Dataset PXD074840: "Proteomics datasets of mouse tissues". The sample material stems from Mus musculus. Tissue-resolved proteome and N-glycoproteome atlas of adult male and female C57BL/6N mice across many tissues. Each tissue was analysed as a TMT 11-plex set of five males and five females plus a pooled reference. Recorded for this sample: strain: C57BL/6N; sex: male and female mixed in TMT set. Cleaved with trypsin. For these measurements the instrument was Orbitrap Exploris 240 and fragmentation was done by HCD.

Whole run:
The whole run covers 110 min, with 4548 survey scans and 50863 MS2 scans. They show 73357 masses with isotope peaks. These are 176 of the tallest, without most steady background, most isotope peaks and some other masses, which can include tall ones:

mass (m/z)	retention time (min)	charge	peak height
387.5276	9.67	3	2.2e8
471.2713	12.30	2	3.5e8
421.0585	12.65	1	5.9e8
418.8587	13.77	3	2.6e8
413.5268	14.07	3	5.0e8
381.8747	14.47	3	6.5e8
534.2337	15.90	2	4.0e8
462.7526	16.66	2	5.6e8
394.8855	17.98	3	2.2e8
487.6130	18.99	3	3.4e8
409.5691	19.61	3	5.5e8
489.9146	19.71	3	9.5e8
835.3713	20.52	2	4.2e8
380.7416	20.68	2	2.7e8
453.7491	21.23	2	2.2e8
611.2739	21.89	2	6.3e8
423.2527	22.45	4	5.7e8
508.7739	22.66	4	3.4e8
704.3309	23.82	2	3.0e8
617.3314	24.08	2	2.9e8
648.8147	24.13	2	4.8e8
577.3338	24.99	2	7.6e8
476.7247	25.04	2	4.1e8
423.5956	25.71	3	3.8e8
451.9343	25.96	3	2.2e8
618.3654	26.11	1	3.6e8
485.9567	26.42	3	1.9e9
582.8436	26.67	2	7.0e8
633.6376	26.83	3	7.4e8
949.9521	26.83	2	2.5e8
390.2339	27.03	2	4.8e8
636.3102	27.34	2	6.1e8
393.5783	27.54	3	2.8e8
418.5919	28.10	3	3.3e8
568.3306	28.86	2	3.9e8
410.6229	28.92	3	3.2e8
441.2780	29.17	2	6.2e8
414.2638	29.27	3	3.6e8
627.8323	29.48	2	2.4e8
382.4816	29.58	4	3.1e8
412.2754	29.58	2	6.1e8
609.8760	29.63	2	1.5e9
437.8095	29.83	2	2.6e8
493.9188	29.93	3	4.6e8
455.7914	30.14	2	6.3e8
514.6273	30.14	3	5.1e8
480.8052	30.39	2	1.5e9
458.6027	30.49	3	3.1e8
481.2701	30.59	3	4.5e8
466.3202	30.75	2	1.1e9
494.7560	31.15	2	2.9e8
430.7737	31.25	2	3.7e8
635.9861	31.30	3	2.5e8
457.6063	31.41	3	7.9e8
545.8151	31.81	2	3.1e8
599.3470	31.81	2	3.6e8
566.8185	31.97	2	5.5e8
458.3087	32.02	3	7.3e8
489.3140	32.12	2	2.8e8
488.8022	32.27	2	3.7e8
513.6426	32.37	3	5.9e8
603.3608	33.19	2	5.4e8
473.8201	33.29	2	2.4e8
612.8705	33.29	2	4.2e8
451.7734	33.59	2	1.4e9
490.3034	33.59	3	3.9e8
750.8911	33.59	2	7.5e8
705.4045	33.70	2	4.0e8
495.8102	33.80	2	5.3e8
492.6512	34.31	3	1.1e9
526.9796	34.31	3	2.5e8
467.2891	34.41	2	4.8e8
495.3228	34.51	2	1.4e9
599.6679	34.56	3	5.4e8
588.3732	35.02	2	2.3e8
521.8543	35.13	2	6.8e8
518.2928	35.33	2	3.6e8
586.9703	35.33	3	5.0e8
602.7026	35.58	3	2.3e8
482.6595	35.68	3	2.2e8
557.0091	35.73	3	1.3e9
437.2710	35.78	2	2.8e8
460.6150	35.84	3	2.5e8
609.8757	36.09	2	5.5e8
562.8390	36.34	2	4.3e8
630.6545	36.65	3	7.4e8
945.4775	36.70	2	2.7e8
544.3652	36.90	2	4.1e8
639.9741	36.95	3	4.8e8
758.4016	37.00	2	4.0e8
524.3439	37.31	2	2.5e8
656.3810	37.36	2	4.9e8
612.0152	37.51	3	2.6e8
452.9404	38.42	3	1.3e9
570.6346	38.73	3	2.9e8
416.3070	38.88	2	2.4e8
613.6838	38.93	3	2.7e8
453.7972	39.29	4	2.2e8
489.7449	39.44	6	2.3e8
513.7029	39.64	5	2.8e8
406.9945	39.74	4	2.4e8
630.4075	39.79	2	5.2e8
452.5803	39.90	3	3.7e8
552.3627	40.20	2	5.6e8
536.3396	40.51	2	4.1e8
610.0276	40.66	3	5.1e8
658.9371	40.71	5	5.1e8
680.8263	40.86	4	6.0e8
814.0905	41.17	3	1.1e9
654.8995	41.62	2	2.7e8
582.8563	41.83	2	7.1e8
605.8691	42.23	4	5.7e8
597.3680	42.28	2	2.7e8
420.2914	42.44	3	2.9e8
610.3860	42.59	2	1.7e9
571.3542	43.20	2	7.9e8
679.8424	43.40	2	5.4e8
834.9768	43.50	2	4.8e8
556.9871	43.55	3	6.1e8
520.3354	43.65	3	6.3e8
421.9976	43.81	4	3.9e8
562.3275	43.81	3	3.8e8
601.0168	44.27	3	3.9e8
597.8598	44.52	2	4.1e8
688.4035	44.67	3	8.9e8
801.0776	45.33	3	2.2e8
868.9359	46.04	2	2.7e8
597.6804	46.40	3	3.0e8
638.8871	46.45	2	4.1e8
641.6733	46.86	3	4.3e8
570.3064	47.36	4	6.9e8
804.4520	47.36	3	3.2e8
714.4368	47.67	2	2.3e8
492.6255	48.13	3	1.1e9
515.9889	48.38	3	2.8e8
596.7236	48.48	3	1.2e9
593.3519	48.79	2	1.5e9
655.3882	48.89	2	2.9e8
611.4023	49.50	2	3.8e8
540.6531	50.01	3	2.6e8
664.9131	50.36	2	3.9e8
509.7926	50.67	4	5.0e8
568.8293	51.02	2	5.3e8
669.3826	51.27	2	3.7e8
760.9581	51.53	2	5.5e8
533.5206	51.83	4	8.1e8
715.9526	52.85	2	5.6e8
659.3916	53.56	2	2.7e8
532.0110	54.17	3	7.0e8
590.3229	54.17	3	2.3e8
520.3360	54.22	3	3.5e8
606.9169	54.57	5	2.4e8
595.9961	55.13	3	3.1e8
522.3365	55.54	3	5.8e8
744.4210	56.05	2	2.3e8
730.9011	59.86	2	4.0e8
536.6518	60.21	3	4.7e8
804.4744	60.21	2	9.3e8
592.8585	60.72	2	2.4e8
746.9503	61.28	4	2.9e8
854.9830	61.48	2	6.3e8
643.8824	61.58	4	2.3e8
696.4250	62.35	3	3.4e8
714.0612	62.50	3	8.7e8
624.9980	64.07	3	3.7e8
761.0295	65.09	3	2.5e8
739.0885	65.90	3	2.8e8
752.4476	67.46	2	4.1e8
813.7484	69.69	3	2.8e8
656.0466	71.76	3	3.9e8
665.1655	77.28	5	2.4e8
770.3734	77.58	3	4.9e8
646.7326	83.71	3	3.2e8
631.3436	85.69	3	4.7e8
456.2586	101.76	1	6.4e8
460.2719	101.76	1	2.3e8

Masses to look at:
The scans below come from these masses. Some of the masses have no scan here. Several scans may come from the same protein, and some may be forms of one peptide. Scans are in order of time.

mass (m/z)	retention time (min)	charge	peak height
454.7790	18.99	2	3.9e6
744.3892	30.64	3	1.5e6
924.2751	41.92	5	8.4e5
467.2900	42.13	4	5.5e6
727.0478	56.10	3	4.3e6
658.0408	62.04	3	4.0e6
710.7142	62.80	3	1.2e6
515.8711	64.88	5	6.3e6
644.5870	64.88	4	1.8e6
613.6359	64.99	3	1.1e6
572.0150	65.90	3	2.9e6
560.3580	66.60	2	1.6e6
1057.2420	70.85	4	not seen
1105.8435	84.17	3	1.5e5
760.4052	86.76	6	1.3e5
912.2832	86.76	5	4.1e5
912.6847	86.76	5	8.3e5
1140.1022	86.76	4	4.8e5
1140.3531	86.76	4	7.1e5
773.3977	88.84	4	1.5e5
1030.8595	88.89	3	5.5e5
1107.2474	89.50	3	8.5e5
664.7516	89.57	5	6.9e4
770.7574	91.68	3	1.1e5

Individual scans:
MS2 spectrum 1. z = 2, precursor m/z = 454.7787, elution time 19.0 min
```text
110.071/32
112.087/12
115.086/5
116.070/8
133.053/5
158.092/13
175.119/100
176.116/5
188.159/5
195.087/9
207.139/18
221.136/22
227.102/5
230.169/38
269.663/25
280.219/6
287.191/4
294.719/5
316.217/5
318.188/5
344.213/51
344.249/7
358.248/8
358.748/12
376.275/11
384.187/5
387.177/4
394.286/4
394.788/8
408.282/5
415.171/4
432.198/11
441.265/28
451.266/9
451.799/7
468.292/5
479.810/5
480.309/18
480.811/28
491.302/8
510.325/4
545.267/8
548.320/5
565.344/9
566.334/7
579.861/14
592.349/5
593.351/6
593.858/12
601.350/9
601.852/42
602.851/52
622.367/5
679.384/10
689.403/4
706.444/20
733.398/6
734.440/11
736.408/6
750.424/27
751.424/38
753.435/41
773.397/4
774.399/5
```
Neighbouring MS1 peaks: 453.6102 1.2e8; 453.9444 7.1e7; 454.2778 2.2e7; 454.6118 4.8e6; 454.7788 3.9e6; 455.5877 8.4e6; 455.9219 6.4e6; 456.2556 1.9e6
Best match: [+229.1629]-GGPPPVR
Conf.: highly likely
Could also be: n/a
Protein: Amine oxidase [copper-containing] 3 (Aoc3, O70423) (or a close relative)
Peaks accounted for:
- Imm-R-NH3, 112.09
- y1-NH3, 158.09
- y1, 175.12
- cleaved tag, 230.17
- b1, 287.19
- a2, 316.22
- b2, 344.21
- b3, 441.27
- y4-NH3, 451.27
- y4, 468.29
- y5-NH3, 548.32
- y5, 565.34
- y6, 622.37
- a6, 706.44
- b6, 734.44

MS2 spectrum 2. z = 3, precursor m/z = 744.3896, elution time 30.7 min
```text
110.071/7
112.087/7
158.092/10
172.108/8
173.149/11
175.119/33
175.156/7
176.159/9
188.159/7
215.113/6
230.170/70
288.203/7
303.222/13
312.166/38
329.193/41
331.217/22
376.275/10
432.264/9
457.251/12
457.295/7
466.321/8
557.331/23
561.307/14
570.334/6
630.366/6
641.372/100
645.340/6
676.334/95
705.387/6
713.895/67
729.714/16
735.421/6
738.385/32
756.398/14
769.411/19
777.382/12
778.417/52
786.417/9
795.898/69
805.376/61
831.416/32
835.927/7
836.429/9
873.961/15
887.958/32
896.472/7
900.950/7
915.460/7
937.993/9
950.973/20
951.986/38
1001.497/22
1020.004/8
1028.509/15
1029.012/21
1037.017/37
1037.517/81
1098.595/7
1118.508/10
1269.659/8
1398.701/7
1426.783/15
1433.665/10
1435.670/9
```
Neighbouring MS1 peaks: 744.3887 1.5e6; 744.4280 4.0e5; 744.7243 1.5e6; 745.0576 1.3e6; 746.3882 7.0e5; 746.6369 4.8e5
Best match: [+229.1629]-TTEDEPSEK[+229.1629]DALQPGR
Conf.: almost certain
Could also be: n/a
Protein: Fructose-1,6-bisphosphatase isozyme 2 (Fbp2, P70695)
Peaks accounted for:
- Imm-R-NH3, 112.09
- y1-NH3, 158.09
- y1, 175.12
- y2-NH3, 215.11
- cleaved tag, 230.17
- a1, 303.22
- y3-NH3, 312.17
- y3, 329.19
- b1, 331.22
- b2, 432.26
- y4, 457.25
- y8^2, 557.33
- b3, 561.31
- y5, 570.33
- y6, 641.37
- b4, 676.33
- y11-NH3^2, 705.39
- y11^2, 713.90
- b9^2, 738.39
- y7, 756.40
- y12-H2O^2, 769.41
- a5, 777.38
- y12^2, 778.42
- internal PSEK[+229.1629]D, 786.42
- b10^2, 795.90
- b5, 805.38
- b11^2, 831.42
- y13^2, 835.93
- y13^2 13C, 836.43
- b12^2, 887.96
- y15^2, 950.97
- b13^2, 951.99
- b8, 1118.51
- y11, 1426.78

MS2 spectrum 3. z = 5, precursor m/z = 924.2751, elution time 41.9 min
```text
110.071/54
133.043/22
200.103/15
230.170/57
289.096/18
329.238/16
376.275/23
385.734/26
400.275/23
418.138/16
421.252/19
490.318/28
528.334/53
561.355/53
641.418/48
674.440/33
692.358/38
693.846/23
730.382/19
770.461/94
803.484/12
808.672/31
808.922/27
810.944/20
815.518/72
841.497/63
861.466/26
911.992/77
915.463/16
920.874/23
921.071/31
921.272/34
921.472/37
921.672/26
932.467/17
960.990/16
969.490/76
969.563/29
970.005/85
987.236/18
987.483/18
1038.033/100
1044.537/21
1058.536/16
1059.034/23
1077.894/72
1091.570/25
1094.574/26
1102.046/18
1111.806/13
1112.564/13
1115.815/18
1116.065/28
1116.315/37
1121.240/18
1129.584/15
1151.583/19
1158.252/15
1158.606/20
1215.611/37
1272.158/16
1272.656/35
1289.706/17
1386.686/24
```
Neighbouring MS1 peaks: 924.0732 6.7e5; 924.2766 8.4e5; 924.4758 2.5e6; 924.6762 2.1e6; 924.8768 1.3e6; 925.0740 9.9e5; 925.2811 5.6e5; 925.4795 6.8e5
Best match: [+229.1629]-VAQLEAQC[+57.0215]QEPC[+57.0215]K[+229.1629]DSVQIHDTTGK[+229.1629]DC[+57.0215]QEIANK[+229.1629]
Conf.: almost certain
Could also be: n/a
Protein: Fibrinogen gamma chain (Fgg, Q8VCM7)
Peaks accounted for:
- Imm-H, 110.07
- Imm-C(cam), 133.04
- internal AQ, 200.10
- cleaved tag, 230.17
- internal QC[+57.0215], 289.10
- b1, 329.24
- y1, 376.28
- b2, 400.28
- internal C[+57.0215]QE, 418.14
- y2, 490.32
- b3, 528.33
- y3, 561.36
- b4, 641.42
- y4, 674.44
- y14^3, 692.36
- b5, 770.46
- y5, 803.48
- y10^2, 810.94
- b6, 841.50
- y11^2, 861.47
- y12^2, 911.99
- p-NH3^5, 920.87
- p-NH3^5 13C, 921.07
- p-NH3^5 13C2, 921.27
- p-NH3^5 13C3, 921.47
- b20^3, 932.47
- y13-NH3^2, 960.99
- b7, 969.56
- y14^2, 1038.03
- b14^2, 1058.54
- b14^2 13C, 1059.03
- y22^3, 1077.89
- y7, 1091.57
- y15^2, 1094.57
- b15^2, 1102.05
- b8-NH3, 1112.56
- b8, 1129.58
- b16^2, 1151.58
- y16^2, 1158.61
- b17^2, 1215.61
- b18^2, 1272.16
- b18^2 13C, 1272.66
- b10, 1386.69

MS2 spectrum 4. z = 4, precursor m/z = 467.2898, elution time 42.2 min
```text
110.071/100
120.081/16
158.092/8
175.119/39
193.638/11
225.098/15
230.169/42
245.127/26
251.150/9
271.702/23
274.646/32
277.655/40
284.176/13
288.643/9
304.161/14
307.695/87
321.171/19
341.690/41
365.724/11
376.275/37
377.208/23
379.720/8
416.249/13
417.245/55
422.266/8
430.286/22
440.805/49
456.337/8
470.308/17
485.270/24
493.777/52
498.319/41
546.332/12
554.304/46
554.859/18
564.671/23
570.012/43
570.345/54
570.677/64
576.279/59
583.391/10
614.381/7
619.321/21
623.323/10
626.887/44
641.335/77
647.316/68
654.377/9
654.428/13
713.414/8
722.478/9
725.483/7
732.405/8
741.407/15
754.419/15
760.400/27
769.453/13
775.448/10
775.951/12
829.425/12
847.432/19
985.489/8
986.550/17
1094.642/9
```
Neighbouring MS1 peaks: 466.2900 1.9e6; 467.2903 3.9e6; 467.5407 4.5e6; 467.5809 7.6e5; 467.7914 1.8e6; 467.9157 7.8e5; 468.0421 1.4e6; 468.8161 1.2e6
Best match: [+229.1629]-RIDGSLDFK[+229.1629]K[+229.1629]
Conf.: almost certain
Could also be: n/a
Protein: Fibrinogen gamma chain (Fgg, Q8VCM7)
Peaks accounted for:
- Imm-F, 120.08
- b1^2, 193.64
- cleaved tag, 230.17
- b3^2, 307.70
- y1, 376.28
- b5^2, 379.72
- y3^2, 440.81
- b7^2, 493.78
- y4^2, 498.32
- y5^2, 554.86
- b3, 614.38
- y7^2, 626.89
- b4-NH3, 654.38
- b5-NH3, 741.41
- b7, 986.55
Likely co-fragmented peptide: [+229.1629]-WC[+57.0215]ALSHLER (3+, m/z 467.58): y1 175.12, y2 304.16, y3 417.25, y4 554.30, b2 576.28, y5 641.34, b3 647.32, y6 754.42, b4 760.40, b5 847.43, y8 985.49

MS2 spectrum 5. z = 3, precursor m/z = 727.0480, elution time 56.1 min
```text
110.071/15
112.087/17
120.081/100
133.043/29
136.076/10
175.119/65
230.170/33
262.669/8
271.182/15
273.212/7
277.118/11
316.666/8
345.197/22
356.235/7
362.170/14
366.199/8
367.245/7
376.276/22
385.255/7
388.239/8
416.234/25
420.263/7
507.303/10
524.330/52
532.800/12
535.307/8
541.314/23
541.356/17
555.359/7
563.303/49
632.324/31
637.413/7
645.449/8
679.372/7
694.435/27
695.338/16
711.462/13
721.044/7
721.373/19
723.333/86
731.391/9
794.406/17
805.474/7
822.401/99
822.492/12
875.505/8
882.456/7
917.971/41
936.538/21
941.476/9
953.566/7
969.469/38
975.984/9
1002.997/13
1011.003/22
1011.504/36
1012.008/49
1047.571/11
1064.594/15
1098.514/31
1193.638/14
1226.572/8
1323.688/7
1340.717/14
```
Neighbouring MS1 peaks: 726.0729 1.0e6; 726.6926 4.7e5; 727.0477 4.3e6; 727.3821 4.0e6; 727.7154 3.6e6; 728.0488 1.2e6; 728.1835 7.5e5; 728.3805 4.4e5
Best match: [+229.1629]-DAFC[+57.0215]VFEQNQGLPLRR
Conf.: almost certain
Could also be: n/a
Protein: Amine oxidase [copper-containing] 3 (Aoc3, O70423)
Peaks accounted for:
- Imm-R-NH3, 112.09
- Imm-F, 120.08
- Imm-C(cam), 133.04
- y1, 175.12
- cleaved tag, 230.17
- y4-NH3^2, 262.67
- y4^2, 271.18
- internal FE, 277.12
- b1, 345.20
- y6^2, 356.24
- internal PLR, 367.25
- a2, 388.24
- b2, 416.23
- y7^2, 420.26
- y4-NH3, 524.33
- y9-NH3^2, 532.80
- a3, 535.31
- y9^2, 541.31
- y4, 541.36
- b3, 563.30
- y5-NH3, 637.41
- y11^2, 679.37
- y6-NH3, 694.44
- a4, 695.34
- y6, 711.46
- p-H2O^3, 721.04
- p-NH3^3, 721.37
- b4, 723.33
- a5, 794.41
- b5, 822.40
- y7-NH3, 822.49
- y14^2, 882.46
- y15^2, 917.97
- y8-NH3, 936.54
- a6, 941.48
- y8, 953.57
- b6, 969.47
- y9-NH3, 1064.59
- b7, 1098.51
- y10-NH3, 1193.64
- b8, 1226.57
- y11-NH3, 1340.72

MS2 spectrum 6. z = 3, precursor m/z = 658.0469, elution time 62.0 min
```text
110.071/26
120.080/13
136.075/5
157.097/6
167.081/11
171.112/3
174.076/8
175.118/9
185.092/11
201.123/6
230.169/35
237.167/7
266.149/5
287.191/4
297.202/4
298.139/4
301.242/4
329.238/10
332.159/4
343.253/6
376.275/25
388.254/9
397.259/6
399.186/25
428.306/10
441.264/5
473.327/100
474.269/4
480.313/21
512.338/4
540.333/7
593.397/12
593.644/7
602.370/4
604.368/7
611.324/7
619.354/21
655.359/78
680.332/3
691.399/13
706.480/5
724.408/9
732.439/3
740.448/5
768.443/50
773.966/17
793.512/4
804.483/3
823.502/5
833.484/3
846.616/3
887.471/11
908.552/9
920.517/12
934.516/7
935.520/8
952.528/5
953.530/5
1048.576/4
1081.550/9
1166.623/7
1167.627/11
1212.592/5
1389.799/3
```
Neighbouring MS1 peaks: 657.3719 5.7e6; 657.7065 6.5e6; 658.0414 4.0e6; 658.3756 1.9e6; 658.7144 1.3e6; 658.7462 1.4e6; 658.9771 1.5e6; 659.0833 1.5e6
Best match: [+229.1629]-IHLISMQSTIPYALR
Conf.: almost certain
Could also be: n/a
Protein: Fibrinogen gamma chain (Fgg, Q8VCM7)
Peaks accounted for:
- Imm-H, 110.07
- Imm-Y, 136.08
- y1, 175.12
- cleaved tag, 230.17
- b3^2, 297.20
- b1, 343.25
- b5-H2O^2, 388.25
- b5^2, 397.26
- b2, 480.31
- b3, 593.40
- y5, 619.35
- b4, 706.48
- y6, 732.44
- b5, 793.51
- y7, 833.48
- y8, 920.52
- y9, 1048.58
Likely co-fragmented peptide: [+229.1629]-GPGVDLPSVDLSMPK[+229.1629] (3+, m/z 657.37): y1 376.28, b3 441.26, y2 473.33, b4 540.33, y3 604.37, b5 655.36, y4 691.40, b6 768.44, y5 804.48, b8 952.53, b10 1166.62

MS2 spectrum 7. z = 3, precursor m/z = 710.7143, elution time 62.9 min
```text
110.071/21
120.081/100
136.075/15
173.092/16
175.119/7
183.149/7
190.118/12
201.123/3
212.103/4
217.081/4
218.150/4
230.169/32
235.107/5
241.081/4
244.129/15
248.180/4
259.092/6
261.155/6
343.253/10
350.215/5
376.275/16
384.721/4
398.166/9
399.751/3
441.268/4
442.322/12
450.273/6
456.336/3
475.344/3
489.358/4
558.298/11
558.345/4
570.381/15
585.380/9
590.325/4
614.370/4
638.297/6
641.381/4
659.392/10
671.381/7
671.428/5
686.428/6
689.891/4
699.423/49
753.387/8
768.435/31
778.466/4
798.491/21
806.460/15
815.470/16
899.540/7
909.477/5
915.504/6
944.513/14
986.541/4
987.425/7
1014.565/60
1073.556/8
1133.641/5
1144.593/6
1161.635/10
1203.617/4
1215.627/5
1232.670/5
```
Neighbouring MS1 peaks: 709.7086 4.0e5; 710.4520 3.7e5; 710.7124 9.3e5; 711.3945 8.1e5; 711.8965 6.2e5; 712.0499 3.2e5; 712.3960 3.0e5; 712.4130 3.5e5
Best match: [+229.1629]-LLETEEEAAFPLGGATPR
Conf.: almost certain
Could also be: n/a
Protein: Amine oxidase [copper-containing] 3 (Aoc3, O70423)
Peaks accounted for:
- Imm-F, 120.08
- y1, 175.12
- cleaved tag, 230.17
- b1, 343.25
- y8^2, 384.72
- b2, 456.34
- y6, 558.30
- b3, 585.38
- y7, 671.38
- b4, 686.43
- y8, 768.44
- b5, 815.47
- y9, 915.50
- b6, 944.51
- y10, 986.54
- b7, 1073.56
- b8, 1144.59
- b9, 1215.63

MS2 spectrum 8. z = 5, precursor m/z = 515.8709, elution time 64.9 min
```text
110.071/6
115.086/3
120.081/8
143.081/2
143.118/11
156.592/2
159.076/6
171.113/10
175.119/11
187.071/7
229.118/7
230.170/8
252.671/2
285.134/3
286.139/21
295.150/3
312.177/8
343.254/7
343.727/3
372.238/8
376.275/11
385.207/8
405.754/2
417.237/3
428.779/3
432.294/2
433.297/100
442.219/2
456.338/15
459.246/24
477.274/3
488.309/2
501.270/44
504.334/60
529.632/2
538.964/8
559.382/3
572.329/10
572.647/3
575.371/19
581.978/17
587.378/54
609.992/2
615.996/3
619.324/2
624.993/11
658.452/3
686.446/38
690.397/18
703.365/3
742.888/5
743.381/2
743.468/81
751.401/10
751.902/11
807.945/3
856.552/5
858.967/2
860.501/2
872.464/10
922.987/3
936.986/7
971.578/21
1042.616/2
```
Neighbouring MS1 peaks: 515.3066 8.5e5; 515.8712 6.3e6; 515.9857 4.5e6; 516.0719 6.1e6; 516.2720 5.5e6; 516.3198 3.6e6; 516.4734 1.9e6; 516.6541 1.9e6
Best match: [+229.1629]-RPVLDREYQDIEEMIFHR
Conf.: almost certain
Could also be: n/a
Protein: Amine oxidase [copper-containing] 3 (Aoc3, O70423)
Peaks accounted for:
- Imm-H, 110.07
- Imm-F, 120.08
- y2^2, 156.59
- y1, 175.12
- cleaved tag, 230.17
- y2-NH3, 295.15
- y2, 312.18
- b5^2, 405.75
- y3-NH3, 442.22
- y3, 459.25
- b10^3, 501.27
- b11^3, 538.96
- y4, 572.33
- b12^3, 581.98
- b13^3, 624.99
- y5, 703.37
- b10-NH3^2, 742.89
- b10^2, 751.40
- b10^2 13C, 751.90
- b11^2, 807.95
- b12^2, 872.46
- b13^2, 936.99

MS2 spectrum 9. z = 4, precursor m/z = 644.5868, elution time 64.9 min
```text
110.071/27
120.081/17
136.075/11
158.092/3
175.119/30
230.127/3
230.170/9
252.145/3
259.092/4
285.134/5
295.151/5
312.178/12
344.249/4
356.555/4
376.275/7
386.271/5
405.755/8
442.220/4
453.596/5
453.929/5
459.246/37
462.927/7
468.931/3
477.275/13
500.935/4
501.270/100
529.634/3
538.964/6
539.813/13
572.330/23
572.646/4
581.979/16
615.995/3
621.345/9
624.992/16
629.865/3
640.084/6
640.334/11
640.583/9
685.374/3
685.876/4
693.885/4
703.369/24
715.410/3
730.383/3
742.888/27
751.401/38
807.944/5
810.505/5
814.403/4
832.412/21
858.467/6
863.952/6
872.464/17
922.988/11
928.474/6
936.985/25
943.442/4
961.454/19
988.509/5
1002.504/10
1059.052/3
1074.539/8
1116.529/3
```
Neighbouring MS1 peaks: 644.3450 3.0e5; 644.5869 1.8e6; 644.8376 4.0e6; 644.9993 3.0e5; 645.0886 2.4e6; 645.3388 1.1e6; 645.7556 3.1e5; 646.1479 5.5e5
The same neutral mass as scan 8, at another charge and at about the same time. The peaks in common include scan 8's b12^3, b13^2, b13^3, y1, y2, y3, y4 and y5.
Best match: [+229.1629]-RPVLDREYQDIEEMIFHR
Conf.: almost certain
Could also be: n/a
Protein: Amine oxidase [copper-containing] 3 (Aoc3, O70423)
Peaks accounted for:
- Imm-H, 110.07
- Imm-F, 120.08
- Imm-Y, 136.08
- y1-NH3, 158.09
- y1, 175.12
- y3^2, 230.13
- cleaved tag, 230.17
- internal EE, 259.09
- internal FH, 285.13
- y2-NH3, 295.15
- y2, 312.18
- b1, 386.27
- b5^2, 405.76
- y3-NH3, 442.22
- y3, 459.25
- b9^3, 462.93
- b10^3, 501.27
- b11^3, 538.96
- b7-NH3^2, 539.81
- y4, 572.33
- b12^3, 581.98
- b8-NH3^2, 621.35
- b13^3, 624.99
- p-H2O^4, 640.08
- p-NH3^4, 640.33
- p-NH3^4 13C, 640.58
- b9-NH3^2, 685.37
- b9-NH3^2 13C, 685.88
- b9^2, 693.89
- y5, 703.37
- b10-NH3^2, 742.89
- b10^2, 751.40
- b11^2, 807.94
- b5, 810.51
- y6-H2O, 814.40
- y6, 832.41
- b12-NH3^2, 863.95
- b12^2, 872.46
- b13-NH3^2, 928.47
- b13^2, 936.99
- y7-H2O, 943.44
- y7, 961.45
- b14^2, 1002.50
- b15^2, 1059.05
- y8, 1074.54

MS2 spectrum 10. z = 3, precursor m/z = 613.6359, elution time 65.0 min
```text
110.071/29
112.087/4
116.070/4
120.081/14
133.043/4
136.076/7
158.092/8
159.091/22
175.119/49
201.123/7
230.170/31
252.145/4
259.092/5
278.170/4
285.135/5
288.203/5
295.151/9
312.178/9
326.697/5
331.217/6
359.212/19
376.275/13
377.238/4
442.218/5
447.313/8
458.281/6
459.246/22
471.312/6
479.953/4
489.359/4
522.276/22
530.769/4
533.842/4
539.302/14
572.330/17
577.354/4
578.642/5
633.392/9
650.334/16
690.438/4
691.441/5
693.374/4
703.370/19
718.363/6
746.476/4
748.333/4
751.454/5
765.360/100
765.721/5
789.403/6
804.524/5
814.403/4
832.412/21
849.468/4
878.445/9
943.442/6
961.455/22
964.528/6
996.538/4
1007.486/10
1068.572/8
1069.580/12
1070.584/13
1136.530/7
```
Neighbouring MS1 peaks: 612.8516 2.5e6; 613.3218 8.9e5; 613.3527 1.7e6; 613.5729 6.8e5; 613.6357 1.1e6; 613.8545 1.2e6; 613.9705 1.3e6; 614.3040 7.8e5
Relative to scan 9, the neutral mass is about 736.43 Da lighter. The peaks in common include scan 9's y1, y2, y3, y4, y5, y6 and y7.
Best match: [+229.1629]-EYQDIEEMIFHR
Conf.: almost certain
Could also be: n/a
Protein: Amine oxidase [copper-containing] 3 (Aoc3, O70423)
Peaks accounted for:
- Imm-H, 110.07
- Imm-R-NH3, 112.09
- Imm-F, 120.08
- Imm-Y, 136.08
- y1-NH3, 158.09
- y1, 175.12
- cleaved tag, 230.17
- internal EE, 259.09
- internal FH, 285.14
- y2-NH3, 295.15
- y2, 312.18
- a1, 331.22
- b1, 359.21
- y3-NH3, 442.22
- y3, 459.25
- b2, 522.28
- y4, 572.33
- b3, 650.33
- y5, 703.37
- b4-NH3, 748.33
- b4, 765.36
- y6-H2O, 814.40
- y6, 832.41
- b5, 878.45
- y7-H2O, 943.44
- y7, 961.46
- b6, 1007.49
- b7, 1136.53

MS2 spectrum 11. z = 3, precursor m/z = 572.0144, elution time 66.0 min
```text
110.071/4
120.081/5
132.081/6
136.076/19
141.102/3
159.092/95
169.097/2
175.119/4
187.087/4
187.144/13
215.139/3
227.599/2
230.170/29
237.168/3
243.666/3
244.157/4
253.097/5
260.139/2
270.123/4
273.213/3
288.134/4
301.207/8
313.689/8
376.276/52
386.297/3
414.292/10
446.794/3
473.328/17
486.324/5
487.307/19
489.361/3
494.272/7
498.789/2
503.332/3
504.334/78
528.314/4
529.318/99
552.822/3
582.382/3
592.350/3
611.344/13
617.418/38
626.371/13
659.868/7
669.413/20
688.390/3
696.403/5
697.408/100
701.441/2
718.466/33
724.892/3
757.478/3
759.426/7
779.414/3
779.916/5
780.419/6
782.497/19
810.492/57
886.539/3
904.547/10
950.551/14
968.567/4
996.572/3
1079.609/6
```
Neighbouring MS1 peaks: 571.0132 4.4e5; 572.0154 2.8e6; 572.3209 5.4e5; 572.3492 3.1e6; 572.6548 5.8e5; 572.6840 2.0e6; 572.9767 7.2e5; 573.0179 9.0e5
Best match: [+229.1629]-ALDPALWTIQK[+229.1629]
Conf.: almost certain
Could also be: n/a
Protein: Amine oxidase [copper-containing] 3 (Aoc3, O70423)
Peaks accounted for:
- internal PA-CO, 141.10
- Imm-W, 159.09
- internal PA, 169.10
- internal TI-CO, 187.14
- internal TI, 215.14
- cleaved tag, 230.17
- y2-NH3^2, 244.16
- internal WT-CO, 260.14
- internal WT-H2O, 270.12
- a1, 273.21
- internal WT, 288.13
- b1, 301.21
- y1, 376.28
- a2, 386.30
- b2, 414.29
- y2-H2O, 486.32
- y2-NH3, 487.31
- y2, 504.33
- b3, 529.32
- y3, 617.42
- b4, 626.37
- a5, 669.41
- b5, 697.41
- y4-NH3, 701.44
- y4, 718.47
- a6, 782.50
- b6, 810.49
- y5-H2O, 886.54
- y5, 904.55
- b7, 996.57
- b8-H2O, 1079.61

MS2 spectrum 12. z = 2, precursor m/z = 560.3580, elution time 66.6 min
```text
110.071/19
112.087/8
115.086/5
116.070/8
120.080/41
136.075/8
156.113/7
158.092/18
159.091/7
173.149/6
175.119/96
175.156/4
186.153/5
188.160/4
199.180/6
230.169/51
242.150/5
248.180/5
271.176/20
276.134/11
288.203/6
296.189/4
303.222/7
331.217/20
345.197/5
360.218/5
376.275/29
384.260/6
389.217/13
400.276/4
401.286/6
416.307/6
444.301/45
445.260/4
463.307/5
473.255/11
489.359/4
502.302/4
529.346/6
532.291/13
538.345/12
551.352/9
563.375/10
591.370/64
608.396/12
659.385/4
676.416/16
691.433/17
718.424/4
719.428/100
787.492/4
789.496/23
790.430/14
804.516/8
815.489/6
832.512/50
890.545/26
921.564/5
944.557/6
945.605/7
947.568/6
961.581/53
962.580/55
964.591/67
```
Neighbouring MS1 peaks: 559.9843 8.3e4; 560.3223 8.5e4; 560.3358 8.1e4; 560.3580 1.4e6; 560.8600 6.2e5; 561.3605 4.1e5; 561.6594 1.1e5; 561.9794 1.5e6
Best match: [+229.1629]-TLFQLLR
Conf.: almost certain
Could also be: n/a
Protein: NADH dehydrogenase [ubiquinone] 1 beta subcomplex subunit 1 (Ndufb1, P0DN34)
Peaks accounted for:
- Imm-R-NH3, 112.09
- Imm-F, 120.08
- y1-NH3, 158.09
- y1, 175.12
- cleaved tag, 230.17
- internal QL, 242.15
- y2-NH3, 271.18
- internal FQ, 276.13
- y2, 288.20
- a1, 303.22
- b1, 331.22
- y3-NH3, 384.26
- internal LFQ, 389.22
- y3, 401.29
- a2, 416.31
- b2, 444.30
- internal LFQL, 502.30
- y4, 529.35
- p-H2O^2, 551.35
- a3, 563.38
- b3, 591.37
- y5-NH3, 659.39
- y5, 676.42
- a4, 691.43
- b4, 719.43
- y6, 789.50
- a5, 804.52
- b5-NH3, 815.49
- b5, 832.51

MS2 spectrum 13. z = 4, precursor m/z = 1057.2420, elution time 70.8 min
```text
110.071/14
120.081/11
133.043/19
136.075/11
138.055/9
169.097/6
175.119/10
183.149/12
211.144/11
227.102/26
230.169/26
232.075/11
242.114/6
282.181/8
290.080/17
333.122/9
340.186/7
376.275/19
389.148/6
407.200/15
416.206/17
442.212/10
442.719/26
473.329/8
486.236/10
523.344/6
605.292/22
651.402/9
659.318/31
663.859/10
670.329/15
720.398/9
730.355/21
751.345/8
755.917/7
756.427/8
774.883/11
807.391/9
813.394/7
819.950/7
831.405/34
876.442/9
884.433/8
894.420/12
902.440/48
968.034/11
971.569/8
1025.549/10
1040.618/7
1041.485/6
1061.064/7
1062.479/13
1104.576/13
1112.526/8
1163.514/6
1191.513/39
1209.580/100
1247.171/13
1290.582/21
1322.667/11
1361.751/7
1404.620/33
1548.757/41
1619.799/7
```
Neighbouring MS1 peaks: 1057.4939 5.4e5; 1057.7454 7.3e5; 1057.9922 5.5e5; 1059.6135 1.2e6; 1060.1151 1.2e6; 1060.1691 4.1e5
Best match: [+229.1629]-EGQDATAC[+57.0215]EVNPLAC[+57.0215]LSQTATC[+57.0215]APEIPAFSHGGFAYR
Conf.: almost certain
Could also be: n/a
Protein: Amine oxidase [copper-containing] 3 (Aoc3, O70423)
Peaks accounted for:
- Imm-H, 110.07
- Imm-F, 120.08
- Imm-C(cam), 133.04
- Imm-Y, 136.08
- internal AP, 169.10
- y1, 175.12
- internal PL-CO, 183.15
- internal PL, 211.14
- internal PE, 227.10
- cleaved tag, 230.17
- internal AC[+57.0215], 232.08
- internal PLA, 282.18
- internal C[+57.0215]E, 290.08
- internal TAC[+57.0215], 333.12
- internal PEI, 340.19
- internal C[+57.0215]EV, 389.15
- internal PLAC[+57.0215], 442.21
- y11^2, 605.29
- b4, 659.32
- y6, 670.33
- b5, 730.36
- y14^2, 774.88
- y7, 807.39
- b6-H2O, 813.39
- b6, 831.41
- b7-H2O, 884.43
- y8, 894.42
- b7, 902.44
- y9, 1041.49
- b8, 1062.48
- y10, 1112.53
- a9, 1163.51
- b9, 1191.51
- y11, 1209.58
- b10, 1290.58
- y12, 1322.67
- b11, 1404.62
- y14, 1548.76
- y15, 1619.80

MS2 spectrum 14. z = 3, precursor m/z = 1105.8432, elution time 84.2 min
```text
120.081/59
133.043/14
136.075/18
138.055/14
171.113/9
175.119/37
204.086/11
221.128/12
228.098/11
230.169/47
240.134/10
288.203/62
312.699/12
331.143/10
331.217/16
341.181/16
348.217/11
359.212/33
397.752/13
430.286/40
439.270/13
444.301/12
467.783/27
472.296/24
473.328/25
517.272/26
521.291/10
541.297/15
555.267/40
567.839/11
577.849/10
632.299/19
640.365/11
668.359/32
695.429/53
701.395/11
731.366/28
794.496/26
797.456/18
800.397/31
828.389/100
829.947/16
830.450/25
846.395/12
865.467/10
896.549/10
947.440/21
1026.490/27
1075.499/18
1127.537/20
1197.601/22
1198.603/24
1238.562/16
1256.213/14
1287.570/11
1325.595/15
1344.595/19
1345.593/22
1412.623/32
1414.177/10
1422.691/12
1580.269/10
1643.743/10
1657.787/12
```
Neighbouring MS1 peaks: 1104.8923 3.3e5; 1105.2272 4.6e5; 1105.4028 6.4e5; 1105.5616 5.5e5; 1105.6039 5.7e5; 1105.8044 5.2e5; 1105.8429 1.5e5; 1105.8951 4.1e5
Best match: [+229.1629]-FGSFC[+57.0215]PTTC[+57.0215]GIADFLSSYQTDVDNDLR
Conf.: almost certain
Could also be: n/a
Protein: Fibrinogen gamma chain (Fgg, Q8VCM7)
Peaks accounted for:
- Imm-F, 120.08
- Imm-C(cam), 133.04
- Imm-Y, 136.08
- internal GI, 171.11
- y1, 175.12
- cleaved tag, 230.17
- y2, 288.20
- internal C[+57.0215]GI, 331.14
- y4, 517.27
- b3, 521.29
- y5, 632.30
- a4, 640.37
- b4, 668.36
- y6, 731.37
- a5, 800.40
- b5, 828.39
- y7, 846.40
- y8, 947.44
- b7, 1026.49
- y9, 1075.50
- b8, 1127.54
- y10, 1238.56
- b9, 1287.57
- y11, 1325.60
- b10, 1344.60
- b10 13C, 1345.59
- y12, 1412.62
- b13, 1643.74

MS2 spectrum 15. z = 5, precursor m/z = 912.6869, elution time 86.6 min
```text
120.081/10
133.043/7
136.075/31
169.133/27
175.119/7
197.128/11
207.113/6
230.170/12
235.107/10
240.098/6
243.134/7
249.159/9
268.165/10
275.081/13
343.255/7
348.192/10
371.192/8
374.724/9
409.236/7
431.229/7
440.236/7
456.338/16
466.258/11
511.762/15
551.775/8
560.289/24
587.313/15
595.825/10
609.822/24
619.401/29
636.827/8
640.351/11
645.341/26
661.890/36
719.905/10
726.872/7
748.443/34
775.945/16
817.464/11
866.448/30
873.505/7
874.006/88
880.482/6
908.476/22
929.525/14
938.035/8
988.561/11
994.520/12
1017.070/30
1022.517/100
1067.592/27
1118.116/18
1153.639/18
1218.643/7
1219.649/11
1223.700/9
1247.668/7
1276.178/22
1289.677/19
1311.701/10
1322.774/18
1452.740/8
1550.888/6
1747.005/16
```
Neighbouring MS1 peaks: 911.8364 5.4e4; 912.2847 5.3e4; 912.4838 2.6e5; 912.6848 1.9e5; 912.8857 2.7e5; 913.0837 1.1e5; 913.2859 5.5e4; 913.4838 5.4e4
Best match: [+229.1629]-LLYEC[+57.0215]NPVAYIIEQAGGMATTGTQPVLDVK[+229.1629]PESIHQR isolated at M+2
Conf.: almost certain
Could also be: n/a
Protein: Fructose-1,6-bisphosphatase isozyme 2 (Fbp2, P70695)
Peaks accounted for:
- Imm-C(cam), 133.04
- Imm-Y, 136.08
- internal PV-CO, 169.13
- y1, 175.12
- internal PV, 197.13
- internal AY-CO, 207.11
- cleaved tag, 230.17
- internal AY, 235.11
- internal IE, 243.13
- internal PVA, 268.17
- internal C[+57.0215]N, 275.08
- b1, 343.26
- internal AYI, 348.19
- internal IEQ, 371.19
- internal PVAY, 431.23
- y3, 440.24
- b2, 456.34
- b3, 619.40
- y5, 640.35
- y9^2, 661.89
- b4, 748.44
- y11^2, 775.95
- y7, 866.45
- y13^2, 874.01
- a5, 880.48
- b5, 908.48
- y14-NH3^2, 929.53
- y14^2, 938.04
- y15^2, 988.56
- a6, 994.52
- y16^2, 1017.07
- b6, 1022.52
- y17^2, 1067.59
- y18^2, 1118.12
- y19^2, 1153.64
- b8, 1218.64
- b8 13C, 1219.65
- y8, 1223.70
- y21^2, 1247.67
- y22^2, 1276.18
- b9, 1289.68
- y23^2, 1311.70
- y9, 1322.77
- b10, 1452.74
- y11, 1550.89
- y13, 1747.01

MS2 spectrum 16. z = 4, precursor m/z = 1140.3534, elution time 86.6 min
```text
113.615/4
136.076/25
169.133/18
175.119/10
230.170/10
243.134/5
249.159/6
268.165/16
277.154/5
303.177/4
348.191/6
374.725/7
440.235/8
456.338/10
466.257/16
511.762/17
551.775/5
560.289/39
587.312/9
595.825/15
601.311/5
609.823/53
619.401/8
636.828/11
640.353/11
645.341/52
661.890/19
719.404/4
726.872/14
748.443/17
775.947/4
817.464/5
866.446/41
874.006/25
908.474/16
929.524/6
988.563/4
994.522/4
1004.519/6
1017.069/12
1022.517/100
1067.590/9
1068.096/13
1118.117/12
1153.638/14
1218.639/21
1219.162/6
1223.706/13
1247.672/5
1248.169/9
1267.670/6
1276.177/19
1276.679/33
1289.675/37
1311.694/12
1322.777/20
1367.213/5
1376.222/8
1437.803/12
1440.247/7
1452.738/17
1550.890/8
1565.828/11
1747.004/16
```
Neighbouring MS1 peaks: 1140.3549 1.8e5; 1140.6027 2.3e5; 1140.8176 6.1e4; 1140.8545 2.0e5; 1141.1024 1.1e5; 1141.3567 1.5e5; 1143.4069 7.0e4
Best match: [+229.1629]-LLYEC[+57.0215]NPVAYIIEQAGGMATTGTQPVLDVK[+229.1629]PESIHQR isolated at M+1
Conf.: almost certain
Could also be: n/a
Protein: Fructose-1,6-bisphosphatase isozyme 2 (Fbp2, P70695)
Peaks accounted for:
- Imm-Y, 136.08
- y1, 175.12
- cleaved tag, 230.17
- internal IE, 243.13
- internal LY-CO, 249.16
- internal PVA, 268.17
- internal LY, 277.15
- y2, 303.18
- internal AYI, 348.19
- y3, 440.24
- b2, 456.34
- b3, 619.40
- y5, 640.35
- y9^2, 661.89
- y10^2, 719.40
- b4, 748.44
- y11^2, 775.95
- y7, 866.45
- y13^2, 874.01
- b5, 908.47
- y14-NH3^2, 929.52
- y15^2, 988.56
- a6, 994.52
- y16^2, 1017.07
- b6, 1022.52
- y17^2, 1067.59
- y17^2 13C, 1068.10
- y18^2, 1118.12
- y19^2, 1153.64
- b8, 1218.64
- y20^2, 1219.16
- y8, 1223.71
- y21^2, 1247.67
- y21^2 13C, 1248.17
- y22-NH3^2, 1267.67
- y22^2, 1276.18
- y22^2 13C, 1276.68
- b9, 1289.68
- y23^2, 1311.69
- y9, 1322.78
- y24-NH3^2, 1367.21
- y10, 1437.80
- y25^2, 1440.25
- b10, 1452.74
- y11, 1550.89
- b11, 1565.83
- y13, 1747.00

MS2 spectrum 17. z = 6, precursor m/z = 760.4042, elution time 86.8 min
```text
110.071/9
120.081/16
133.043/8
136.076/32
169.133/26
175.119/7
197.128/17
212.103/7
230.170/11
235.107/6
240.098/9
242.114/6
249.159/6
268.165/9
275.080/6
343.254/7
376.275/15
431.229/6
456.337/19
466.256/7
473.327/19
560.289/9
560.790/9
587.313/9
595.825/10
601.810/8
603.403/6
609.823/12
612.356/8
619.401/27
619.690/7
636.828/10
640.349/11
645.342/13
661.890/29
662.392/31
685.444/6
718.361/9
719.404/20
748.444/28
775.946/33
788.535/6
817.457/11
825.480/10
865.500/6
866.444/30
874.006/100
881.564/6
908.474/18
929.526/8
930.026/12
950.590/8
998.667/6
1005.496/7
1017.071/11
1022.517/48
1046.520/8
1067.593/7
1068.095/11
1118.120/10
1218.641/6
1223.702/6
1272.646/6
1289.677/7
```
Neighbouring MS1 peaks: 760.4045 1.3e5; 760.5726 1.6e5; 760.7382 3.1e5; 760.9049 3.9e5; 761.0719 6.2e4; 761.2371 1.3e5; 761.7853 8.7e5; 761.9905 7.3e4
Best match: [+229.1629]-LLYEC[+57.0215]NPVAYIIEQAGGMATTGTQPVLDVK[+229.1629]PESIHQR
Conf.: almost certain
Could also be: n/a
Protein: Fructose-1,6-bisphosphatase isozyme 2 (Fbp2, P70695)
Peaks accounted for:
- Imm-H, 110.07
- Imm-C(cam), 133.04
- Imm-Y, 136.08
- internal PV-CO, 169.13
- y1, 175.12
- internal PV, 197.13
- internal NP, 212.10
- cleaved tag, 230.17
- internal AY, 235.11
- internal PVA, 268.17
- internal C[+57.0215]N, 275.08
- b1, 343.25
- internal PVAY, 431.23
- b2, 456.34
- y8^2, 612.36
- b3, 619.40
- y5, 640.35
- y9^2, 661.89
- y9^2 13C, 662.39
- internal LDVK[+229.1629], 685.44
- y10^2, 719.40
- b4, 748.44
- y11^2, 775.95
- y12^2, 825.48
- y13-NH3^2, 865.50
- y7, 866.44
- y13^2, 874.01
- internal PVLDVK[+229.1629], 881.56
- b5, 908.47
- y14-NH3^2, 929.53
- y14-NH3^2 13C, 930.03
- b6-NH3, 1005.50
- y16^2, 1017.07
- b6, 1022.52
- y17^2, 1067.59
- y17^2 13C, 1068.10
- y18^2, 1118.12
- b8, 1218.64
- y8, 1223.70
- b9-NH3, 1272.65
- b9, 1289.68

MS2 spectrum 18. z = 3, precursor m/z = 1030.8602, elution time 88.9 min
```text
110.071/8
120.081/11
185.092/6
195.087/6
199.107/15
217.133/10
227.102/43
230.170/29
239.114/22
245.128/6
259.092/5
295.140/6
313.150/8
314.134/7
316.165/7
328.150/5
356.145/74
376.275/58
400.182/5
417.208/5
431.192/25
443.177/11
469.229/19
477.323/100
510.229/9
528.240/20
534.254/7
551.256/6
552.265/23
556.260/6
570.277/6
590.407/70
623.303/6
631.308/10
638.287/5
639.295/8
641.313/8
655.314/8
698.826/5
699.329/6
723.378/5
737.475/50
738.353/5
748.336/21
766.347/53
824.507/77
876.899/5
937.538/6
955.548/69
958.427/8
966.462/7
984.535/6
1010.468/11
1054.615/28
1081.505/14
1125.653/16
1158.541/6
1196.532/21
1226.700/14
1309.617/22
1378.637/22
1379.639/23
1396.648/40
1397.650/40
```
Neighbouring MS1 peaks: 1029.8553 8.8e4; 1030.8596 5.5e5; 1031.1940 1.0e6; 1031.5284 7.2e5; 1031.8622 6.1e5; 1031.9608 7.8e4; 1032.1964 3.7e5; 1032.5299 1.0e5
Best match: THPSQSQPFADLSPEELTAVMSFLTK[+229.1629]
Conf.: almost certain
Could also be: n/a
Protein: Amine oxidase [copper-containing] 3 (Aoc3, O70423)
Peaks accounted for:
- Imm-H, 110.07
- Imm-F, 120.08
- internal PS, 185.09
- internal PE-CO, 199.11
- internal PF-CO, 217.13
- internal PE, 227.10
- cleaved tag, 230.17
- b2, 239.11
- internal PF, 245.13
- internal EE, 259.09
- internal PSQ-H2O, 295.14
- internal PSQ, 313.15
- internal SPE, 314.13
- internal PFA, 316.17
- internal PEE, 356.15
- y1, 376.28
- internal PSQS, 400.18
- internal PFAD, 431.19
- internal SPEE, 443.18
- internal PEEL, 469.23
- y2, 477.32
- internal PSQSQ, 528.24
- b5, 551.26
- internal PEELT, 570.28
- y3, 590.41
- internal PFADLS, 631.31
- b6, 638.29
- internal PEELTA, 641.31
- b12^2, 655.31
- b13^2, 698.83
- b13^2 13C, 699.33
- y4, 737.48
- b14-H2O^2, 738.35
- b7-H2O, 748.34
- b7, 766.35
- y5, 824.51
- y6-H2O, 937.54
- y6, 955.55
- b9, 1010.47
- y7, 1054.62
- b10, 1081.51
- y8, 1125.65
- b11, 1196.53
- y9, 1226.70
- b12, 1309.62
- b13-H2O, 1378.64
- b13-H2O 13C, 1379.64
- b13, 1396.65
- b13 13C, 1397.65

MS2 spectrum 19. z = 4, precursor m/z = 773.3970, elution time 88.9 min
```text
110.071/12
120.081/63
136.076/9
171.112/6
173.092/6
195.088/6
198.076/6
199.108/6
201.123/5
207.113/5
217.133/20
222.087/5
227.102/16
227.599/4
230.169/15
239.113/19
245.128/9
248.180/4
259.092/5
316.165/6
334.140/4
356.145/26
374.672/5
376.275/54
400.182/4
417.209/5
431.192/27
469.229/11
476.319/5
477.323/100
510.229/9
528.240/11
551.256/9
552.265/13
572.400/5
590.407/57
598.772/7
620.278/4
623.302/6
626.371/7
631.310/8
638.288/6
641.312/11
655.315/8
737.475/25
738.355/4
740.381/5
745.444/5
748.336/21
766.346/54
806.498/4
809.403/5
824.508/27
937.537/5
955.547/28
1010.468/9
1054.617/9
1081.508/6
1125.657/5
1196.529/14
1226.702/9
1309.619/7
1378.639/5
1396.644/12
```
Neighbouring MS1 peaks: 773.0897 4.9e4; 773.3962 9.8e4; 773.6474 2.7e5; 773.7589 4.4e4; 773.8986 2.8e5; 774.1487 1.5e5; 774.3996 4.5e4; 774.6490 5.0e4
The same neutral mass as scan 18, at another charge and at about the same time. The peaks in common include scan 18's y2, y3, y4, y5, y6, y7, y8 and y9.
Best match: THPSQSQPFADLSPEELTAVMSFLTK[+229.1629]
Conf.: almost certain
Could also be: n/a
Protein: Amine oxidase [copper-containing] 3 (Aoc3, O70423)
Peaks accounted for:
- Imm-H, 110.07
- Imm-F, 120.08
- internal AV, 171.11
- internal TA, 173.09
- internal PE-CO, 199.11
- internal LS, 201.12
- internal PF-CO, 217.13
- internal PE, 227.10
- cleaved tag, 230.17
- b2, 239.11
- internal PF, 245.13
- internal EE, 259.09
- internal PFA, 316.17
- internal FAD, 334.14
- internal PEE, 356.15
- b7-H2O^2, 374.67
- y1, 376.28
- internal PSQS, 400.18
- internal PFAD, 431.19
- internal PEEL, 469.23
- y2, 477.32
- internal PSQSQ, 528.24
- b5, 551.26
- y3-H2O, 572.40
- y3, 590.41
- b11^2, 598.77
- b6-H2O, 620.28
- internal PFADLS, 631.31
- b6, 638.29
- internal PEELTA, 641.31
- b12^2, 655.32
- y4, 737.48
- b14-H2O^2, 738.36
- b7-H2O, 748.34
- b7, 766.35
- y5-H2O, 806.50
- y5, 824.51
- y6-H2O, 937.54
- y6, 955.55
- b9, 1010.47
- y7, 1054.62
- b10, 1081.51
- y8, 1125.66
- b11, 1196.53
- y9, 1226.70
- b12, 1309.62
- b13-H2O, 1378.64
- b13, 1396.64

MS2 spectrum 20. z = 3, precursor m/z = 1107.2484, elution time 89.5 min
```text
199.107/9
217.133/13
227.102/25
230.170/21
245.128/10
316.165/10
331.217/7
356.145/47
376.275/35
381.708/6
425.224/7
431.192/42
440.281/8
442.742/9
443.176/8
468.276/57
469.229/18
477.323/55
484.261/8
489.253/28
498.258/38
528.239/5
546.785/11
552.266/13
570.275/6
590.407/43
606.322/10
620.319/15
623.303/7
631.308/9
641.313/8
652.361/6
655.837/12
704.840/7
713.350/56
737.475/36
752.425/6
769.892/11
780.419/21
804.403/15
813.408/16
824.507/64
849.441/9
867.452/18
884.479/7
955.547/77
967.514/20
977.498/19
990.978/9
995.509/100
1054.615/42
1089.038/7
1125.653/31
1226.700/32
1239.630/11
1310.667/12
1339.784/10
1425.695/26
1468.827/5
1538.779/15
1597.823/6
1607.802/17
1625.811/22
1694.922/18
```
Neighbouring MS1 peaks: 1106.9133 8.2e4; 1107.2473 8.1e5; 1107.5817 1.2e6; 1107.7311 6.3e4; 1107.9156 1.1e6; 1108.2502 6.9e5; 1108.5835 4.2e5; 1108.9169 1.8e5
Compared with scan 19, this peptide measures about 229.16 Da heavier. Recurring here: that scan's y2, y3, y4, y5, y6, y7, y8 and y9. Moved by the same mass: scan 19's b2 to 468.28, b5 to 780.42, b6 to 867.45, b7 to 995.51, b9 to 1239.63.
Best match: [+229.1629]-THPSQSQPFADLSPEELTAVMSFLTK[+229.1629]
Conf.: almost certain
Could also be: n/a
Protein: Amine oxidase [copper-containing] 3 (Aoc3, O70423)
Peaks accounted for:
- internal PE-CO, 199.11
- internal PF-CO, 217.13
- internal PE, 227.10
- cleaved tag, 230.17
- internal PF, 245.13
- internal PFA, 316.17
- b1, 331.22
- internal PEE, 356.15
- y1, 376.28
- b5-H2O^2, 381.71
- b6-H2O^2, 425.22
- internal PFAD, 431.19
- a2, 440.28
- internal SPEE, 443.18
- b2, 468.28
- internal PEEL, 469.23
- y2, 477.32
- b7-H2O^2, 489.25
- b7^2, 498.26
- internal PSQSQ, 528.24
- b8^2, 546.79
- internal PEELT, 570.28
- y3, 590.41
- b9^2, 620.32
- internal PFADLS, 631.31
- internal PEELTA, 641.31
- b4, 652.36
- b10^2, 655.84
- b11-NH3^2, 704.84
- b11^2, 713.35
- y4, 737.48
- a5, 752.43
- b12^2, 769.89
- b5, 780.42
- b13-H2O^2, 804.40
- b13^2, 813.41
- y5, 824.51
- b6-H2O, 849.44
- b6, 867.45
- y6, 955.55
- a7, 967.51
- b7-H2O, 977.50
- b16^2, 990.98
- b7, 995.51
- y7, 1054.62
- b18-H2O^2, 1089.04
- y8, 1125.65
- y9, 1226.70
- b9, 1239.63
- b10, 1310.67
- y10, 1339.78
- b11, 1425.70
- y11, 1468.83
- b12, 1538.78
- a13, 1597.82
- b13-H2O, 1607.80
- b13, 1625.81
- y13, 1694.92

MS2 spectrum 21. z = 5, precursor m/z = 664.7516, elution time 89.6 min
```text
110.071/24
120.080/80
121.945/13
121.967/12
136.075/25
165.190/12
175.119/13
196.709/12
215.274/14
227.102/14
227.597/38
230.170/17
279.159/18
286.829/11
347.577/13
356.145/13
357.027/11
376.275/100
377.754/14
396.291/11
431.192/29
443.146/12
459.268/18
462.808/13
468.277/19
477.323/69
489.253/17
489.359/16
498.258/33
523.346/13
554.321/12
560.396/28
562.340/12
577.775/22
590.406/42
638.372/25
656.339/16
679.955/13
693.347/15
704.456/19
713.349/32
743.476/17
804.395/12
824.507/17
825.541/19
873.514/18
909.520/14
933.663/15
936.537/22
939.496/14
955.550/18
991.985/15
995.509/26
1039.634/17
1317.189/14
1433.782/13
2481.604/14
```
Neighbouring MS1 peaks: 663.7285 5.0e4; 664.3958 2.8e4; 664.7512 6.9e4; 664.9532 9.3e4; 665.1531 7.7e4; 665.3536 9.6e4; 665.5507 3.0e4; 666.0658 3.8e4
The same neutral mass as scan 20, at another charge and at about the same time. Shared peaks include scan 20's b7, b7^2, b11^2, y1, y2, y3, y5 and y6.
Best match: [+229.1629]-THPSQSQPFADLSPEELTAVMSFLTK[+229.1629]
Conf.: highly likely
Could also be: n/a
Protein: Amine oxidase [copper-containing] 3 (Aoc3, O70423)
Peaks accounted for:
- Imm-H, 110.07
- Imm-F, 120.08
- internal PE, 227.10
- cleaved tag, 230.17
- internal PEE, 356.15
- y1, 376.28
- internal PFAD, 431.19
- b2, 468.28
- y2, 477.32
- b7-H2O^2, 489.25
- b7^2, 498.26
- y8-H2O^2, 554.32
- y3, 590.41
- b11^2, 713.35
- y5, 824.51
- y6, 955.55
- b7, 995.51

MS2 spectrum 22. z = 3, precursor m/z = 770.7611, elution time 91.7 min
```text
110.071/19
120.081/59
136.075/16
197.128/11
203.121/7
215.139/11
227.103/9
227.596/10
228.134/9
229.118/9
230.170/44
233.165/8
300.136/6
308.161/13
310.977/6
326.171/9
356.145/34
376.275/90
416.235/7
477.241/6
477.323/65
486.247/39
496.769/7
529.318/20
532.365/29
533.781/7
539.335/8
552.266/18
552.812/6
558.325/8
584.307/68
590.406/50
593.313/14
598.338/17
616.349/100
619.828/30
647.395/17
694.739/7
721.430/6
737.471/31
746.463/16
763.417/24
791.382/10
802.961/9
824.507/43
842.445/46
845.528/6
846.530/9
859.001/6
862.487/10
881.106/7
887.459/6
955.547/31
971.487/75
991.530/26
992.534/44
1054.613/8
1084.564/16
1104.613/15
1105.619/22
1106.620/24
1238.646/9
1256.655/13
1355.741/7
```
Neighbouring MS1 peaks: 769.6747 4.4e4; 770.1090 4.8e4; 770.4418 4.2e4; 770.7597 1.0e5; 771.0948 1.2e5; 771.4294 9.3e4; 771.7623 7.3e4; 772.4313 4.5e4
Against scan 18, the neutral mass is about 780.30 Da lighter. Recurring here: that scan's y1, y2, y3, y4, y5, y6 and y7. Moved by the same mass: that scan's b11 to 416.24 (b2 here), b12 to 529.32 (b3 here), b13 to 616.35 (b4 here).
Best match: [+229.1629]-ADLSPEELTAVMSFLTK[+229.1629]
Conf.: almost certain
Could also be: n/a
Protein: Amine oxidase [copper-containing] 3 (Aoc3, O70423)
Peaks accounted for:
- Imm-F, 120.08
- internal LT-H2O, 197.13
- internal LT, 215.14
- internal PE, 227.10
- internal DL, 229.12
- cleaved tag, 230.17
- internal PEE, 356.15
- y1, 376.28
- b2, 416.24
- y2, 477.32
- b3, 529.32
- y3, 590.41
- b4-H2O, 598.34
- b4, 616.35
- y4, 737.47
- y5, 824.51
- b6, 842.45
- y6, 955.55
- b7, 971.49
- y7, 1054.61
- b8, 1084.56
- b10-H2O, 1238.65
- b10, 1256.66

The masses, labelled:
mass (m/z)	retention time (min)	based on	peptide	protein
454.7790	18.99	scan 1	[+229.1629]-GGPPPVR	Aoc3 (or a close relative)
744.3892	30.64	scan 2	[+229.1629]-TTEDEPSEK[+229.1629]DALQPGR	Fbp2
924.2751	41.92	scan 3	[+229.1629]-VAQLEAQC[+57.0215]QEPC[+57.0215]K[+229.1629]DSVQIHDTTGK[+229.1629]DC[+57.0215]QEIANK[+229.1629]	Fgg
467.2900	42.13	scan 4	[+229.1629]-RIDGSLDFK[+229.1629]K[+229.1629]	Fgg
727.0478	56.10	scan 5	[+229.1629]-DAFC[+57.0215]VFEQNQGLPLRR	Aoc3
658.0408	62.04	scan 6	[+229.1629]-IHLISMQSTIPYALR	Fgg
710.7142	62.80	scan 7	[+229.1629]-LLETEEEAAFPLGGATPR	Aoc3
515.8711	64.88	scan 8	[+229.1629]-RPVLDREYQDIEEMIFHR	Aoc3
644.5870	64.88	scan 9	[+229.1629]-RPVLDREYQDIEEMIFHR	Aoc3
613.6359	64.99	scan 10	[+229.1629]-EYQDIEEMIFHR	Aoc3
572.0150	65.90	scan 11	[+229.1629]-ALDPALWTIQK[+229.1629]	Aoc3
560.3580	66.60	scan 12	[+229.1629]-TLFQLLR	Ndufb1
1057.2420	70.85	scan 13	[+229.1629]-EGQDATAC[+57.0215]EVNPLAC[+57.0215]LSQTATC[+57.0215]APEIPAFSHGGFAYR	Aoc3
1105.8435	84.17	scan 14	[+229.1629]-FGSFC[+57.0215]PTTC[+57.0215]GIADFLSSYQTDVDNDLR	Fgg
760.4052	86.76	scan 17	[+229.1629]-LLYEC[+57.0215]NPVAYIIEQAGGMATTGTQPVLDVK[+229.1629]PESIHQR	Fbp2
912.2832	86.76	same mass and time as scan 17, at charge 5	[+229.1629]-LLYEC[+57.0215]NPVAYIIEQAGGMATTGTQPVLDVK[+229.1629]PESIHQR	Fbp2
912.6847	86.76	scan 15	[+229.1629]-LLYEC[+57.0215]NPVAYIIEQAGGMATTGTQPVLDVK[+229.1629]PESIHQR isolated at M+2	Fbp2
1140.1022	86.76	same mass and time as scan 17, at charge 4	[+229.1629]-LLYEC[+57.0215]NPVAYIIEQAGGMATTGTQPVLDVK[+229.1629]PESIHQR	Fbp2
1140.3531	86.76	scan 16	[+229.1629]-LLYEC[+57.0215]NPVAYIIEQAGGMATTGTQPVLDVK[+229.1629]PESIHQR isolated at M+1	Fbp2
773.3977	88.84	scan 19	THPSQSQPFADLSPEELTAVMSFLTK[+229.1629]	Aoc3
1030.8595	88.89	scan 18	THPSQSQPFADLSPEELTAVMSFLTK[+229.1629]	Aoc3
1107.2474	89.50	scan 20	[+229.1629]-THPSQSQPFADLSPEELTAVMSFLTK[+229.1629]	Aoc3
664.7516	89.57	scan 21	[+229.1629]-THPSQSQPFADLSPEELTAVMSFLTK[+229.1629]	Aoc3
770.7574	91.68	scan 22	[+229.1629]-ADLSPEELTAVMSFLTK[+229.1629]	Aoc3

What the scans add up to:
- Scans 1, 5, 7, 8, 9, 10, 11, 13, 18, 19, 20, 21 and 22: 9 peptides of Amine oxidase [copper-containing] 3 (Aoc3, O70423). These scans cover residues 52-77, 116-122, 169-186, 253-263, 427-442, 568-585 and 727-763 of its 765 residues. 1 of the peptides could also come from a close relative.
- Scans 2, 15, 16 and 17: 2 peptides of Fructose-1,6-bisphosphatase isozyme 2 (Fbp2, P70695). These scans cover residues 143-158 and 278-314 of its 339 residues.
- Scans 3, 4, 6 and 14: 4 peptides of Fibrinogen gamma chain (Fgg, Q8VCM7). These scans cover residues 40-66, 153-184, 222-231 and 258-272 of its 436 residues.